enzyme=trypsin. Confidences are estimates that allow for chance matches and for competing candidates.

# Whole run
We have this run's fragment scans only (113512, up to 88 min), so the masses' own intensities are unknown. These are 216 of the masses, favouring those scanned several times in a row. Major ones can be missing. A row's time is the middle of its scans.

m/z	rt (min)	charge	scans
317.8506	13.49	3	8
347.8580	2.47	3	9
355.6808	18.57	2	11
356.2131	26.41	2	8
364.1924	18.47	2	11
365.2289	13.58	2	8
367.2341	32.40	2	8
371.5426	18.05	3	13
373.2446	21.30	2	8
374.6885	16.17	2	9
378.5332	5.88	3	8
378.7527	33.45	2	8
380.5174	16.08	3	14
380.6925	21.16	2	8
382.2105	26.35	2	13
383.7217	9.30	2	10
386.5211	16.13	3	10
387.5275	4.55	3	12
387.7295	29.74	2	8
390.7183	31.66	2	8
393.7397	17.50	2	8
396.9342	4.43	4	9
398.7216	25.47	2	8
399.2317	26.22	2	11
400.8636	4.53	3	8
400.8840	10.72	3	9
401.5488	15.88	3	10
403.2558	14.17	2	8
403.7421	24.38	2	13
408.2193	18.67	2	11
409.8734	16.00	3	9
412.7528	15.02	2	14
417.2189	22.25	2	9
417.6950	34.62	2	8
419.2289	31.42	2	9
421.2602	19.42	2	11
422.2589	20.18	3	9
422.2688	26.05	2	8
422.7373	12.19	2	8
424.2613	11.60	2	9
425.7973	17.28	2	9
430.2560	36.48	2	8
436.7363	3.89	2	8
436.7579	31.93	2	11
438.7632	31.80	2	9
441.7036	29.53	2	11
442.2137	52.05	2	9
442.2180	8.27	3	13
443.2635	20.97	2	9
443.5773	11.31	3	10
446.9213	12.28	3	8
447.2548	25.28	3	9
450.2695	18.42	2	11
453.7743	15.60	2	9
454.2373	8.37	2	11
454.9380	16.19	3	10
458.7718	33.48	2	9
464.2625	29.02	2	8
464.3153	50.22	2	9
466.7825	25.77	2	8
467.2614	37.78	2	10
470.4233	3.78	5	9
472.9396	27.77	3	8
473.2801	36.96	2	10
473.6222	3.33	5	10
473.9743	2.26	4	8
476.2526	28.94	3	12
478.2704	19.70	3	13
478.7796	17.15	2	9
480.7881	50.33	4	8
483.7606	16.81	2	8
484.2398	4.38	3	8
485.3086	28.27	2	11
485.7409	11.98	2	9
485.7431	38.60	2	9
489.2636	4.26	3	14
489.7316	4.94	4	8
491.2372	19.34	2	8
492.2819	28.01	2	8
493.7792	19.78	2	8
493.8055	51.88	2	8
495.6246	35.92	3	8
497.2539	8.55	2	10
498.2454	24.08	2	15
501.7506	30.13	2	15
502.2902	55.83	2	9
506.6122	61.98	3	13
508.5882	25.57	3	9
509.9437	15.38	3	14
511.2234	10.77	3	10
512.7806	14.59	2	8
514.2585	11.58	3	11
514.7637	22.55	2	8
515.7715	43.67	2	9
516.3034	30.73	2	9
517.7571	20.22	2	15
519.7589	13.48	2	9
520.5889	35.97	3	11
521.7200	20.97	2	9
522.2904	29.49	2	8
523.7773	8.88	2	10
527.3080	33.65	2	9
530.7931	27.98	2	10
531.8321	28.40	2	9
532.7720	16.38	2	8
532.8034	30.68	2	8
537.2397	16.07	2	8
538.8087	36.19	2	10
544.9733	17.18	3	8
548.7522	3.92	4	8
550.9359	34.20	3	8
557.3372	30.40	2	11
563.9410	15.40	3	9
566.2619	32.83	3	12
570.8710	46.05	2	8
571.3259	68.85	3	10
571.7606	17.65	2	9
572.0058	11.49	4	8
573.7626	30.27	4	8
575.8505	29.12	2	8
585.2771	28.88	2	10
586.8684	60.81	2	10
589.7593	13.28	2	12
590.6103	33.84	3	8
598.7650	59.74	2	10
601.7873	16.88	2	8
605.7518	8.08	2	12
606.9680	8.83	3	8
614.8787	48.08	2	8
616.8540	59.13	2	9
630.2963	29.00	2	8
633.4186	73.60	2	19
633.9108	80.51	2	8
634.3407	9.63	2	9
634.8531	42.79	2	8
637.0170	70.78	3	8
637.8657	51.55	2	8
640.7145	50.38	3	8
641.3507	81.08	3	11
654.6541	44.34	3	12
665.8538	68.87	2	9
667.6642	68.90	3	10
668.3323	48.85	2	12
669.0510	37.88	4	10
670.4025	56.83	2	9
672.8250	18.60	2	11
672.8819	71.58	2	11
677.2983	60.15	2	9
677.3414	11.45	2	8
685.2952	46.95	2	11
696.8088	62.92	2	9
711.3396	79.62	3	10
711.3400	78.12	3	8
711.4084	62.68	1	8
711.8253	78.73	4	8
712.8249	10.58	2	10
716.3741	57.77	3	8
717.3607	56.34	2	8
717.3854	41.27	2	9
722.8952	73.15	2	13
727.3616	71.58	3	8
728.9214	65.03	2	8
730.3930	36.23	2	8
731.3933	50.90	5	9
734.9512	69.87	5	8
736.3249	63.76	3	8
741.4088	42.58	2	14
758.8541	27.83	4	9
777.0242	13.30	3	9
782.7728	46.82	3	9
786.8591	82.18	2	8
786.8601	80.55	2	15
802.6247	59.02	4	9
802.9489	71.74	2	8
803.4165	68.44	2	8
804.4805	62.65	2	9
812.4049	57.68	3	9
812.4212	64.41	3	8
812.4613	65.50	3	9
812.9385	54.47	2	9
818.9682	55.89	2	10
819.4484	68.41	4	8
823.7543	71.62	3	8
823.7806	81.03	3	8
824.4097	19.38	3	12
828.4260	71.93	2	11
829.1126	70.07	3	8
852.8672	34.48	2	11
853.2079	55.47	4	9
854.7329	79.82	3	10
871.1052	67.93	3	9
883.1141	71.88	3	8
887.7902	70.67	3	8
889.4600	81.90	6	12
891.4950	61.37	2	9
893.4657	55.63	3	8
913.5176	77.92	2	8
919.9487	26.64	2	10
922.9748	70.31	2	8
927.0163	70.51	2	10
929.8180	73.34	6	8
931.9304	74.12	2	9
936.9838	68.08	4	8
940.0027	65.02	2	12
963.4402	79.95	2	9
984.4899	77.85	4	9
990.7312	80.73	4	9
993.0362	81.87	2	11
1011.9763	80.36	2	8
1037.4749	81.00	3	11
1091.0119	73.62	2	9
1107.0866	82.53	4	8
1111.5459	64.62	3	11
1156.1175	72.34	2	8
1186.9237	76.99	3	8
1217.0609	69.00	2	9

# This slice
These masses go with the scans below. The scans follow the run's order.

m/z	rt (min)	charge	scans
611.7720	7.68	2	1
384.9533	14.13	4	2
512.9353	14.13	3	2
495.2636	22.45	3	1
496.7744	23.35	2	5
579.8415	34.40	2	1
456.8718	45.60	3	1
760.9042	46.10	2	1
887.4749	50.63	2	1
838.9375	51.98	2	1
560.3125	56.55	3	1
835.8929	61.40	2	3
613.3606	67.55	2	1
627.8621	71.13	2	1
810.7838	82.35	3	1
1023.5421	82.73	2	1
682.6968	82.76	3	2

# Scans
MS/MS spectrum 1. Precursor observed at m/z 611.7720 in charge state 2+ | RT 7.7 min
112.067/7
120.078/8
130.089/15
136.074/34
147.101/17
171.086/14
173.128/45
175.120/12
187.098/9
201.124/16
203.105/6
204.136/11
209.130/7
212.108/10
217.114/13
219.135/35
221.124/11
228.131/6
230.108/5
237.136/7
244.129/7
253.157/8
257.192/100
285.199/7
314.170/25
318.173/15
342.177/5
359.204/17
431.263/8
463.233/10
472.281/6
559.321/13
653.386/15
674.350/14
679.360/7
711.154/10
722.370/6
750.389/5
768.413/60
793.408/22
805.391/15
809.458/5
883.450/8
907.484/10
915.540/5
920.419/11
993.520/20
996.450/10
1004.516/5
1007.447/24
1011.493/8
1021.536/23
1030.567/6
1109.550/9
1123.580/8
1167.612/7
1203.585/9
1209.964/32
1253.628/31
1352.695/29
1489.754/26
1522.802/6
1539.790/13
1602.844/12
Identified fragments: y1 +R (175.12), y3 +PS (359.20), y5 +SI (559.32), y6 +D (674.35), y7 +M (805.39), y8 +D (920.42), y9 +S (1007.45), y3-NH3 (342.18)
Possible sequences:
* TNSDMDSIPSR (0.90)

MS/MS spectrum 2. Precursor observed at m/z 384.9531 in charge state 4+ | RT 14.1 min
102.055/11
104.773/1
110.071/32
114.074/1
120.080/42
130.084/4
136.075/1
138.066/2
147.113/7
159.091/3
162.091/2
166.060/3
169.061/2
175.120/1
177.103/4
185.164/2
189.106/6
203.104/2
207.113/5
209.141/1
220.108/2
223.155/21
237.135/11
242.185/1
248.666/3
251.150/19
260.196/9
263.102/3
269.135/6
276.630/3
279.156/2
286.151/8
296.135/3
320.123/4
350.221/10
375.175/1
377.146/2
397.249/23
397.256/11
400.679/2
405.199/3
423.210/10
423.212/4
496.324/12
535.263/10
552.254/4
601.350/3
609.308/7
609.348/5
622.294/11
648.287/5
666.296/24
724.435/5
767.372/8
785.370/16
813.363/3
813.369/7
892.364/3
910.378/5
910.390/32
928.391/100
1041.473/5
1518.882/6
Identified fragments: y1 +K (147.11), y2 +I (260.20), y3 +H (397.26), y4 +V (496.32), y4(2+) (248.67), y6 +DL (724.44), b2 +ER (286.15), b3 +H (423.21), b4 +E (552.25), b4(2+) (276.63), b6 +GG (666.30), b7 +F (813.36), b8 +D (928.39), b9 +L (1041.47), y2-H2O (242.19), b3-H2O (405.20), b3-H2O(2+) (203.10), b5-H2O(2+) (296.14), b6-H2O (648.29), b8-H2O (910.38), a1 (102.06), a7 (785.37), internal VH-CO (209.14), internal HI-CO (223.16), internal VH (237.14), internal HI (251.15), internal FD (263.10), internal GFD (320.12), internal LVH (350.22), internal GGFD (377.15), imm H (110.07), imm F (120.08)
Possible sequences:
* ERHEGGFDLVHIK (0.99)

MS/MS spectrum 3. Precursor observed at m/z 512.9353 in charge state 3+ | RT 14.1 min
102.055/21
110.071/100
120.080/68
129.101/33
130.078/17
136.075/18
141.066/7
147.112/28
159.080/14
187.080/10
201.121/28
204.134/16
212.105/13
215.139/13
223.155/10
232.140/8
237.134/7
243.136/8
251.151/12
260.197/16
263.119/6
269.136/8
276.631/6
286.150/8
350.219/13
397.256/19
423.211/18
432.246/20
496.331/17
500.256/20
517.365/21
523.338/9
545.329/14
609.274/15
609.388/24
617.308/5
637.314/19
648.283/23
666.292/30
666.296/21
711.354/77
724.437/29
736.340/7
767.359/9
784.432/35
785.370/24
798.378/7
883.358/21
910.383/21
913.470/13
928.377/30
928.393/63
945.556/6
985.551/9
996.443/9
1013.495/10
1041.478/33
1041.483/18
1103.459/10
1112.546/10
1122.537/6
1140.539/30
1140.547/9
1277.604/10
The same neutral mass as scan 2, in a different charge state and at about the same time. Recurring here: scan 2's b4(2+), b6, b8, b9, y1, y2, y3 and y6.
Identified fragments: y1 +K (147.11), y2 +I (260.20), y3 +H (397.26), y6 +DLV (724.44), y9 +GGF (985.55), b2 +ER (286.15), b3 +H (423.21), b4(2+) +E (276.63), b5 +G (609.27), b6 +G (666.30), b8 +FD (928.39), b9 +L (1041.48), b10 +V (1140.55), b11 +H (1277.60), y1-H2O (129.10), b6-H2O (648.28), b8-H2O (910.38), b10-H2O (1122.54), a1 (102.06), a10 (1112.55), internal HI-CO (223.16), internal VH (237.13), internal HI (251.15), internal LVH (350.22), imm H (110.07), imm F (120.08)
Possible sequences:
* ERHEGGFDLVHIK (0.99)

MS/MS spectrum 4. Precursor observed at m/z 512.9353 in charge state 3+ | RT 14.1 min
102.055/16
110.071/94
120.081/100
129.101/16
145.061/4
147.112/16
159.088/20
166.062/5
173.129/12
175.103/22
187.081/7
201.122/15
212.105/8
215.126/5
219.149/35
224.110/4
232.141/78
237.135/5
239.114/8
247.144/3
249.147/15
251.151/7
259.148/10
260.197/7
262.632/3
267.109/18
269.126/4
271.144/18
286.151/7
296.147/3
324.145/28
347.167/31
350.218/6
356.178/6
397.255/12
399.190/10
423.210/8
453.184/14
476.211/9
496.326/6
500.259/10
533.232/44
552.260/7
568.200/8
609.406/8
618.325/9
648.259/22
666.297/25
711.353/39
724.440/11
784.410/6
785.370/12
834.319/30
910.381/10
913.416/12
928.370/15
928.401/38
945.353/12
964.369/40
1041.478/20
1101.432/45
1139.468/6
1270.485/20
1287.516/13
The same precursor as scan 3 and at about the same time. The peaks in common include that scan's b3, b6, b8, b9, y1, y2, y3 and y6.
Identified fragments: y1 +K (147.11), y2 +I (260.20), y3 +H (397.26), y4 +V (496.33), y5 +L (609.41), y6 +D (724.44), b2 +ER (286.15), b3 +H (423.21), b3(2+) (212.11), b4 +E (552.26), b6 +GG (666.30), b8 +FD (928.40), b9 +L (1041.48), y1-H2O (129.10), b2-NH3 (269.13), b8-H2O (910.38), a1 (102.06), internal LVH (350.22), imm H (110.07), imm F (120.08)
Possible sequences:
* ERHEGGFDLVHIK (0.99)

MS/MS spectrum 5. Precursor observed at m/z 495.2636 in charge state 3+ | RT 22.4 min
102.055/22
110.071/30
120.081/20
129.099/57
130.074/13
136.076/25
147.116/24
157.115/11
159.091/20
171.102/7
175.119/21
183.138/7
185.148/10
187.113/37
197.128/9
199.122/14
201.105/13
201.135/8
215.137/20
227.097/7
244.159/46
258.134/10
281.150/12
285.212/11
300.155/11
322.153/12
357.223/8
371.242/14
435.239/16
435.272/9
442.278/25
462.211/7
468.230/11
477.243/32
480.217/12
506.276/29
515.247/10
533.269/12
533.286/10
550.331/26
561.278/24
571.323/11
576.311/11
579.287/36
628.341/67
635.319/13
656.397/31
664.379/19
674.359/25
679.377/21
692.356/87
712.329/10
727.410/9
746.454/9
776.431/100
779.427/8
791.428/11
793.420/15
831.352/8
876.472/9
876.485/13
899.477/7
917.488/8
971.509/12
Identified fragments: y1 +R (175.12), y2 +M[Oxidation] (322.15), y3 +L (435.24), y4 +A (506.28), y5 +E (635.32), b5 (480.22), b6 +V (579.29), b8 +LV (791.43), y3-CH4SO (371.24), y4-CH4SO (442.28), y5-CH4SO (571.32), y6-CH4SO (628.34), y7-CH4SO (727.41), b5-H2O (462.21), b6-H2O (561.28), b7-H2O (674.36), a1 (102.06), imm H (110.07)
Possible sequences:
* EGVHGVLVGEALM[Oxidation]R as its M+1 isotope (0.99)

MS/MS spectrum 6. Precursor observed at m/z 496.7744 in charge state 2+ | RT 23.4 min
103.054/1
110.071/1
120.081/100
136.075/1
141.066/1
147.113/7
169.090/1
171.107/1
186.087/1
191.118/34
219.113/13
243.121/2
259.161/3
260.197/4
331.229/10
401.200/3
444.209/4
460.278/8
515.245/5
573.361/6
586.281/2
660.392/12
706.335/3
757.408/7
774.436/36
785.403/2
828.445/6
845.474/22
Identified fragments: y1 +K (147.11), y2 +L (260.20), y4 +EA (460.28), y5 +L (573.36), y6 +S (660.39), y7 +N (774.44), y8 +A (845.47), b2 +FA (219.11), y7-NH3 (757.41), y8-NH3 (828.45), a2 (191.12), internal AN (186.09), internal NSLE (444.21), imm F (120.08)
Possible sequences:
* FANSLEALK (0.99)

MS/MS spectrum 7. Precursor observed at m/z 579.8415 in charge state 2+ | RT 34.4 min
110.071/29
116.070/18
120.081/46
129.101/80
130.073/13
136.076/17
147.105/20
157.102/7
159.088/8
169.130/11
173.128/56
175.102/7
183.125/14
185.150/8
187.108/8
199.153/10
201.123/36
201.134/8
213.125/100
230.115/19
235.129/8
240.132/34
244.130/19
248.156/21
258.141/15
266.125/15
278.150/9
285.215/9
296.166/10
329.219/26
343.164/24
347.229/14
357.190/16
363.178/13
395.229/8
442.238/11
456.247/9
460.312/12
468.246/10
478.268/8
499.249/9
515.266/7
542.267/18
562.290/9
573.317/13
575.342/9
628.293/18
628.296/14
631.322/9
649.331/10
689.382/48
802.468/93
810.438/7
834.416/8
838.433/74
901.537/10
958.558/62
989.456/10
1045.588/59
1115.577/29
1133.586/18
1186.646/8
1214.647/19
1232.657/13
Identified fragments: y3 +VTK (347.23), y4 +I (460.31), y5 +D (575.34), y6 +N (689.38), y7 +I (802.47), y8 +V (901.54), y9 +G (958.56), y10 +S (1045.59), b2 +LS (201.12), y1-H2O (129.10), y3-H2O (329.22), b3-H2O (240.13), a2 (173.13), internal SGV (244.13), internal IND (343.16), internal INDI (456.25)
Possible sequences:
* LSGVINDIVTK (0.99)

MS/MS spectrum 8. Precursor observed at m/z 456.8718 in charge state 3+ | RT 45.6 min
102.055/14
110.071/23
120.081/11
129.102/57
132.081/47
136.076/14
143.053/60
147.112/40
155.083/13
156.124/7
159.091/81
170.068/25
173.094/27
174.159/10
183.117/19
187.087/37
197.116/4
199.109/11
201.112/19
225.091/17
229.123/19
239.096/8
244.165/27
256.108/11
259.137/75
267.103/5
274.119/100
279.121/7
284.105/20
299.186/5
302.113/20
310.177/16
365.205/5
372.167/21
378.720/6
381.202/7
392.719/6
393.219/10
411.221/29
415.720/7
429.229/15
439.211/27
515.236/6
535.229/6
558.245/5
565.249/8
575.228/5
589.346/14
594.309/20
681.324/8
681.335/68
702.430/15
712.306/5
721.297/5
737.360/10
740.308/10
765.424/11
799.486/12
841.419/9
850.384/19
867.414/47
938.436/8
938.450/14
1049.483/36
Identified fragments: y1 +K (147.11), y2 +Y (310.18), y3(2+) +F (229.12), y4 +H (594.31), y5 +S (681.34), y6 +W (867.41), y7 +A (938.45), b2 +DW (302.11), y1-H2O (129.10), y6-NH3 (850.38), y8-H2O (1049.48), b2-H2O (284.11), a2 (274.12), internal SHF (372.17), internal SHFY (535.23), internal WSHF (558.25), imm E (102.06), imm H (110.07), imm F (120.08), imm Y (136.08), imm W (159.09)
Possible sequences:
* DWEAWSHFYK (0.99)

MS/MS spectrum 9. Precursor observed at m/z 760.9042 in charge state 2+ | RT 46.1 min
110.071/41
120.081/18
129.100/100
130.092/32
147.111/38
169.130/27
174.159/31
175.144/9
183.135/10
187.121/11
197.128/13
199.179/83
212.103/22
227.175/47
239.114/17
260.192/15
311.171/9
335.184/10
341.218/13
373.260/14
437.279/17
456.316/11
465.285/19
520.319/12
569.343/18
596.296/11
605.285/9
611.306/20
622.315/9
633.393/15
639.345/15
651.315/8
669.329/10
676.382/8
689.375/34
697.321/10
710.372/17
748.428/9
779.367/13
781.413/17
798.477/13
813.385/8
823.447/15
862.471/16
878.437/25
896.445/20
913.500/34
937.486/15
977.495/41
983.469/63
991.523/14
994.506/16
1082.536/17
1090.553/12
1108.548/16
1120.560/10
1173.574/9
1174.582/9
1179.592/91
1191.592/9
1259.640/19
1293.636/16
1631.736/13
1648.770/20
Identified fragments: y1 +K (147.11), y5 (611.31), y6 +V (710.37), y7 +A (781.41), y8 +D (896.45), y9 +S (983.47), y10 +V (1082.54), y11 +P (1179.59), y12 +N (1293.64), b2 +LL (227.18), b3 +N (341.22), y8-H2O (878.44), b5-NH3 (520.32), a2 (199.18), internal NPV (311.17), imm F (120.08)
Possible sequences:
* LLNPVSDAVFESTK as its M+1 isotope (0.99)

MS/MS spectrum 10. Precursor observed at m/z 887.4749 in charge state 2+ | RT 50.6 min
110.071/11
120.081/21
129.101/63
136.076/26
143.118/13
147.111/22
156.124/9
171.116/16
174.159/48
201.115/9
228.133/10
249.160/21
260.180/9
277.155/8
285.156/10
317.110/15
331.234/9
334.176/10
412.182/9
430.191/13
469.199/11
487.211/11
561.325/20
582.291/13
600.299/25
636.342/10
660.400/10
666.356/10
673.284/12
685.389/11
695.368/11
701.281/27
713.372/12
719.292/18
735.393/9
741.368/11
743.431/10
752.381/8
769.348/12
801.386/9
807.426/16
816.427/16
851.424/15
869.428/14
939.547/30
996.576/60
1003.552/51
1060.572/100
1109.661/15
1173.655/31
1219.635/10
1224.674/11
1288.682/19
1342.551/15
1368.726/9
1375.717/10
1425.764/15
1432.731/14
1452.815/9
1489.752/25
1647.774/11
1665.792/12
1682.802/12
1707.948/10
Identified fragments: y1 +K (147.11), y10 (1060.57), y11 +I (1173.66), b3 +DSN (317.11), b4 +L (430.19), b5 +G (487.21), b6 +I (600.30), b7 +I (713.37), y1-H2O (129.10), b4-H2O (412.18), b5-H2O (469.20), b6-H2O (582.29), b7-H2O (695.37), a7 (685.39), internal NLG (285.16)
Possible sequences:
* DSNLGIIDVNLQSSLGK as its M+1 isotope (0.85)
* none of these (0.15)

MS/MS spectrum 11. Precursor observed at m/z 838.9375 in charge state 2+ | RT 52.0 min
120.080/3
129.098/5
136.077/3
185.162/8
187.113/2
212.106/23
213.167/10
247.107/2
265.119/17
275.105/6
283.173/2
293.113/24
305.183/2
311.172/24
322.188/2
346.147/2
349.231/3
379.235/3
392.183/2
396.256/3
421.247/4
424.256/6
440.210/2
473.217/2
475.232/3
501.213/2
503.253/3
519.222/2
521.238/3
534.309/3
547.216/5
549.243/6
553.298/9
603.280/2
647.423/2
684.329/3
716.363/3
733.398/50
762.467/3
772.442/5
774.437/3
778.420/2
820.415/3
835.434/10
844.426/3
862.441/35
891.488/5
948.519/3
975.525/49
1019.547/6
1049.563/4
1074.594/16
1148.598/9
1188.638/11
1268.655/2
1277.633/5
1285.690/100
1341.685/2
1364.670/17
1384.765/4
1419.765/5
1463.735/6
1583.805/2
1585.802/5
Identified fragments: y7 (733.40), y8 +E (862.44), y9 +I (975.53), y10 +V (1074.59), y11 +N (1188.64), y12 +P (1285.69), y13 +V (1384.77), b2 +EY (293.11), b3 +V (392.18), b5 +PN (603.28), y8-H2O (844.43), y12-NH3 (1268.66), b2-H2O (275.11), b6-H2O (684.33), a2 (265.12), internal VPN (311.17), internal PNVI (424.26), internal PNVIE (553.30), imm F (120.08), imm Y (136.08)
Possible sequences:
* EYVPNVIEPSFGIGR (0.99)
Likely interfering peptide: VLVSEEQEDLIVFR, 2+, precursor 838.45. Ions: y2 (322.19), y5 (647.42), y7 (891.49), y8 (1019.55), y9 (1148.60), y10 (1277.63), y11 (1364.67), y12 (1463.74)

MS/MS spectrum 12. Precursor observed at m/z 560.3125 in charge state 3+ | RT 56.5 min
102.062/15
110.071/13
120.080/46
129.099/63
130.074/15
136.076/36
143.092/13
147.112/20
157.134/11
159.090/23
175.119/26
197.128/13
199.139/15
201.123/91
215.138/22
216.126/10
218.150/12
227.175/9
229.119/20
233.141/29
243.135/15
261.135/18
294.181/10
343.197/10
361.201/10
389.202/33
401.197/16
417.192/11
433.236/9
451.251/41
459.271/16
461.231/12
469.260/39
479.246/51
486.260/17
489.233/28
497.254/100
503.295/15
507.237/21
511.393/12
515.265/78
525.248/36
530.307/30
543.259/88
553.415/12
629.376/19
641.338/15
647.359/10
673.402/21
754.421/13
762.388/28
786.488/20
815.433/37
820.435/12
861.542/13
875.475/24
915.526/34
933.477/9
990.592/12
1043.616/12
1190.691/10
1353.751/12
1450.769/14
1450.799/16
Identified fragments: y1 +R (175.12), y4 +NTI (503.30), y6 +GL (673.40), y7 +L (786.49), y8 +E (915.53), y9 +K (1043.62), y10 +F (1190.69), y11 +Y (1353.75), y12 +P (1450.80), b2 +DI (229.12), b4 +PY (489.23), y4-NH3 (486.26), a2 (201.12), imm F (120.08), imm Y (136.08)
Possible sequences:
* DIPYFKELGLNTIR (0.99)

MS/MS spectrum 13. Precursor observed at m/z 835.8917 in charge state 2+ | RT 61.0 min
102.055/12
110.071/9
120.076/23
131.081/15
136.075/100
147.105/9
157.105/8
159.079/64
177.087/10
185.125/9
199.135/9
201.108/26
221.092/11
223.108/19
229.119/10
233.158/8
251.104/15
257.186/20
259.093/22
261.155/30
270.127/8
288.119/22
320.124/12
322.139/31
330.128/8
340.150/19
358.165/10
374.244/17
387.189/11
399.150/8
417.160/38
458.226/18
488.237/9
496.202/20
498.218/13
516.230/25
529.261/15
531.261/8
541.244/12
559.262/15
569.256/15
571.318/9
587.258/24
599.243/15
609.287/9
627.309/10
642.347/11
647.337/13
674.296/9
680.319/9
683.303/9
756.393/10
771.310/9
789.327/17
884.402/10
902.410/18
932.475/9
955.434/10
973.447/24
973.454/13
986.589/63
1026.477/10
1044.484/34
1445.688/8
Identified fragments: y2 +GT (177.09), y3 +Y (340.15), b2 +SA (159.08), b3 +E (288.12), b4 +E (417.16), b5 +V (516.23), b7 +AS (674.30), b8 +D (789.33), b9 +I (902.41), b10 +A (973.45), b11 +A (1044.48), y1-H2O (102.06), y3-H2O (322.14), y5-H2O (496.20), y6-H2O (609.29), y7-H2O (680.32), b4-H2O (399.15), b5-H2O (498.22), b6-H2O (569.26), b8-H2O (771.31), b9-H2O (884.40), b10-H2O (955.43), b11-H2O (1026.48), a2 (131.08), a5 (488.24), internal YG (221.09), internal SY-CO (223.11), internal EV (229.12), internal SY (251.10), internal EE (259.09), internal AEE (330.13), internal EVAS (387.19), imm Y (136.08)
Possible sequences:
* SAEEVASDIAALSSYGT (0.99)

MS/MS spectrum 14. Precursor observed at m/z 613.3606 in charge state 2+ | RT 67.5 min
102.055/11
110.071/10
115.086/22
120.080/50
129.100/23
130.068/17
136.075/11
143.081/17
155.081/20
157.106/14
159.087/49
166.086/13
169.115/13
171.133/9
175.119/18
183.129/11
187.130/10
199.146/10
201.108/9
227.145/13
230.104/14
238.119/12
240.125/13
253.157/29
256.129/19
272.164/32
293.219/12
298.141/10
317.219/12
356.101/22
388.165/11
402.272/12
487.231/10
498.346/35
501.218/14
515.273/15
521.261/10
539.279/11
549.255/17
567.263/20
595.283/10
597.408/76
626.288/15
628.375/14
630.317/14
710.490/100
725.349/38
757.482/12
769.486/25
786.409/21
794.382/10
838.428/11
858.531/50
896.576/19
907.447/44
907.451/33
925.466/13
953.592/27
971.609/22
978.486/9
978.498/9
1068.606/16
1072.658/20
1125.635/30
Identified fragments: y1 +R (175.12), y4 +LLP (498.35), y5 +V (597.41), y6 +L (710.49), y7 +W (896.58), y8 +G (953.59), y9 +D (1068.61), y10 +G (1125.64), a2 (129.10)
Possible sequences:
* VGDGWLVLLPR as its M+1 isotope (0.99)

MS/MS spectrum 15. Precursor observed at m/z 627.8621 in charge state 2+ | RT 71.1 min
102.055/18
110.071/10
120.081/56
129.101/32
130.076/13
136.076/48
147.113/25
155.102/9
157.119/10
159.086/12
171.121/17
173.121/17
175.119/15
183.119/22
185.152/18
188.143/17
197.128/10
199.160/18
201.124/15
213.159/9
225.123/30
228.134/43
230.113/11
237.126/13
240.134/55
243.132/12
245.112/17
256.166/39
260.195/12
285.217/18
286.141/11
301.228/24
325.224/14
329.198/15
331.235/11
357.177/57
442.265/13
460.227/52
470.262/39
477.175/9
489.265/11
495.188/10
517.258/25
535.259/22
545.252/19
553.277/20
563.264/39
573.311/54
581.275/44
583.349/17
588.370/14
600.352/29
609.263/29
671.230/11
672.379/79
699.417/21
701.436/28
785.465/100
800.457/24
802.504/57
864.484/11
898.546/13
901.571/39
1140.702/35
Identified fragments: y1 +R (175.12), y5 (460.23), y6 +L (573.31), y7 +V (672.38), y8 +L (785.47), y9 +I (898.55), b2 +[Acetyl]-SL (243.13), b3 +N (357.18), b4 +I (470.26), b5 +L (583.35), b2-H2O (225.12), a1 (102.06), a4 (442.27)
Possible sequences:
* [Acetyl]-SLNILVLGNGGR (0.99)

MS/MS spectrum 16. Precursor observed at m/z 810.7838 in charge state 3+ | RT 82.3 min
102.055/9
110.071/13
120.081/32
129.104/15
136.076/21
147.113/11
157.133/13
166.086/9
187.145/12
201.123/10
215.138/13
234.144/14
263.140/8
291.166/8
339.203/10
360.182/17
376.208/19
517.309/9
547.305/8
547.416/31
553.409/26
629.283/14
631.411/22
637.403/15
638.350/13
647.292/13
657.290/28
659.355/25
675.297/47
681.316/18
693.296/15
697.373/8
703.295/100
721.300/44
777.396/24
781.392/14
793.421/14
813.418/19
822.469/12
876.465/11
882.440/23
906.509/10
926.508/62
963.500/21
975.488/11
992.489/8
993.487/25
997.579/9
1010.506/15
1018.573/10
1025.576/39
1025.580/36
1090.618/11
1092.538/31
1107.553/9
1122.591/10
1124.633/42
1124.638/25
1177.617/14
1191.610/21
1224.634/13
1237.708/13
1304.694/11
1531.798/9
Identified fragments: y1 +K (147.11), y2 +S (234.14), y5 +EAI (547.31), y7 +TE (777.40), y8 +V (876.47), y9 +S (963.50), y10 +E (1092.54), y11 +V (1191.61), y12 +L (1304.69), y21(2+) (1122.59), b8 (813.42), b9 +L (926.51), b10 +V (1025.58), b11 +V (1124.64), b12 +L (1237.71), y1-H2O (129.10), y4-NH3(2+) (201.12), a2 (157.13), a10 (997.58), imm E (102.06)
Possible sequences:
* ALTRGEGQLVVLVESVTEEAISK as its M+2 isotope (0.99)

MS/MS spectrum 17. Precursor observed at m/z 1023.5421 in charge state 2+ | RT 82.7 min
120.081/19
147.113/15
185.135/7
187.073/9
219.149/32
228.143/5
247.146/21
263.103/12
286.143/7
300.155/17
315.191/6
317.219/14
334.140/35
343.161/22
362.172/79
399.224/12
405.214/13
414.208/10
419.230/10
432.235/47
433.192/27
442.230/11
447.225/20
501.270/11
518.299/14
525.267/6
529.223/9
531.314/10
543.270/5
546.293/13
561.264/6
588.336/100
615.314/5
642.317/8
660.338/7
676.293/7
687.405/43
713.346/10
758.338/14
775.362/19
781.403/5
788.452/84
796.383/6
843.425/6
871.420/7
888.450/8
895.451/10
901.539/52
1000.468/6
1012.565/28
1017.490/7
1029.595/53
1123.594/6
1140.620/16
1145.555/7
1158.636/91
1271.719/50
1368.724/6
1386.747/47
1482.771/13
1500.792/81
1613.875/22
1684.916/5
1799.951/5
Identified fragments: y1 +K (147.11), y3 +AV (317.22), y5 +VD (531.31), y6 +G (588.34), y7 +V (687.41), y8 +T (788.45), y9 +L (901.54), y10 +Q (1029.60), y11 +E (1158.64), y12 +L (1271.72), y13 +D (1386.75), y14 +N (1500.79), y15 +L (1613.88), y16 +A (1684.92), y17 +D (1799.95), b2 +VF (247.15), b3 +D (362.17), b5 +AL (546.29), b6 +N (660.34), b7 +D (775.36), b8 +L (888.45), b9 +E (1017.49), b10 +Q (1145.56), y10-NH3 (1012.57), y11-H2O (1140.62), y14-H2O (1482.77), b7-NH3 (758.34), b8-NH3 (871.42), b9-NH3 (1000.47), a2 (219.15), a5 (518.30), internal DA (187.07), internal FD (263.10), internal DAL (300.16), internal FDA (334.14), internal LND (343.16), internal FDAL (447.23), imm F (120.08)
Possible sequences:
* VFDALNDLEQLTVGVDAVK (0.99)

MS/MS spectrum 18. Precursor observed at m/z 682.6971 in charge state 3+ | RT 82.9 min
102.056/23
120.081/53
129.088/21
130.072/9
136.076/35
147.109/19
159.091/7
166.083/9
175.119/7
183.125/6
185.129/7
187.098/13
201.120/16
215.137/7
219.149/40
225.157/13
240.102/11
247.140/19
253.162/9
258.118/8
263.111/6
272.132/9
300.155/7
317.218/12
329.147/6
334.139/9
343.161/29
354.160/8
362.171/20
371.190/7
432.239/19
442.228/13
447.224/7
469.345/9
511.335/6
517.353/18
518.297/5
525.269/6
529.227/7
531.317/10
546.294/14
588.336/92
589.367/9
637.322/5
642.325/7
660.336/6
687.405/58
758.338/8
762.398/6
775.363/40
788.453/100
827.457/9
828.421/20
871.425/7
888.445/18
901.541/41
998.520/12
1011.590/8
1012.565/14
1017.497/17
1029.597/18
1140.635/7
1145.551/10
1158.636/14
Same neutral mass as scan 17, in a different charge state and at about the same time. Recurring here: that scan's y3, y5, y6, y7, y8, y9, y10 and y11.
Identified fragments: y3 +AVK (317.22), y5 +VD (531.32), y6 +G (588.34), y7 +V (687.41), y8 +T (788.45), y9 +L (901.54), y10 +Q (1029.60), y11 +E (1158.64), b3 +VFD (362.17), b5 +AL (546.29), b6 +N (660.34), b7 +D (775.36), b8 +L (888.45), b9 +E (1017.50), b10 +Q (1145.55), y10-H2O (1011.59), y10-NH3 (1012.57), y11-H2O (1140.64), b6-H2O (642.33), b7-NH3 (758.34), b8-NH3 (871.43), a2 (219.15), a5 (518.30), internal AL (185.13), internal DAL (300.16), internal FDA (334.14), internal LND (343.16), internal FDAL (447.22), imm E (102.06), imm F (120.08)
Possible sequences:
* VFDALNDLEQLTVGVDAVK (0.99)

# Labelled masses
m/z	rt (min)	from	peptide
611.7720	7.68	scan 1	TNSDMDSIPSR
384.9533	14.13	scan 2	ERHEGGFDLVHIK
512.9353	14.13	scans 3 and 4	ERHEGGFDLVHIK
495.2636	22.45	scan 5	EGVHGVLVGEALM[Oxidation]R as its M+1 isotope
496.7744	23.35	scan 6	FANSLEALK
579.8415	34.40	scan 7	LSGVINDIVTK
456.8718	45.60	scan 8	DWEAWSHFYK
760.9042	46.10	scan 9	LLNPVSDAVFESTK as its M+1 isotope
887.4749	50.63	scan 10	DSNLGIIDVNLQSSLGK as its M+1 isotope
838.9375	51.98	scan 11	EYVPNVIEPSFGIGR
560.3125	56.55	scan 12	DIPYFKELGLNTIR
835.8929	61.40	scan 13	SAEEVASDIAALSSYGT
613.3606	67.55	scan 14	VGDGWLVLLPR as its M+1 isotope
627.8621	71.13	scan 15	[Acetyl]-SLNILVLGNGGR
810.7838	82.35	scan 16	ALTRGEGQLVVLVESVTEEAISK as its M+2 isotope
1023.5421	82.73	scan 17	VFDALNDLEQLTVGVDAVK
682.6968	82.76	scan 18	VFDALNDLEQLTVGVDAVK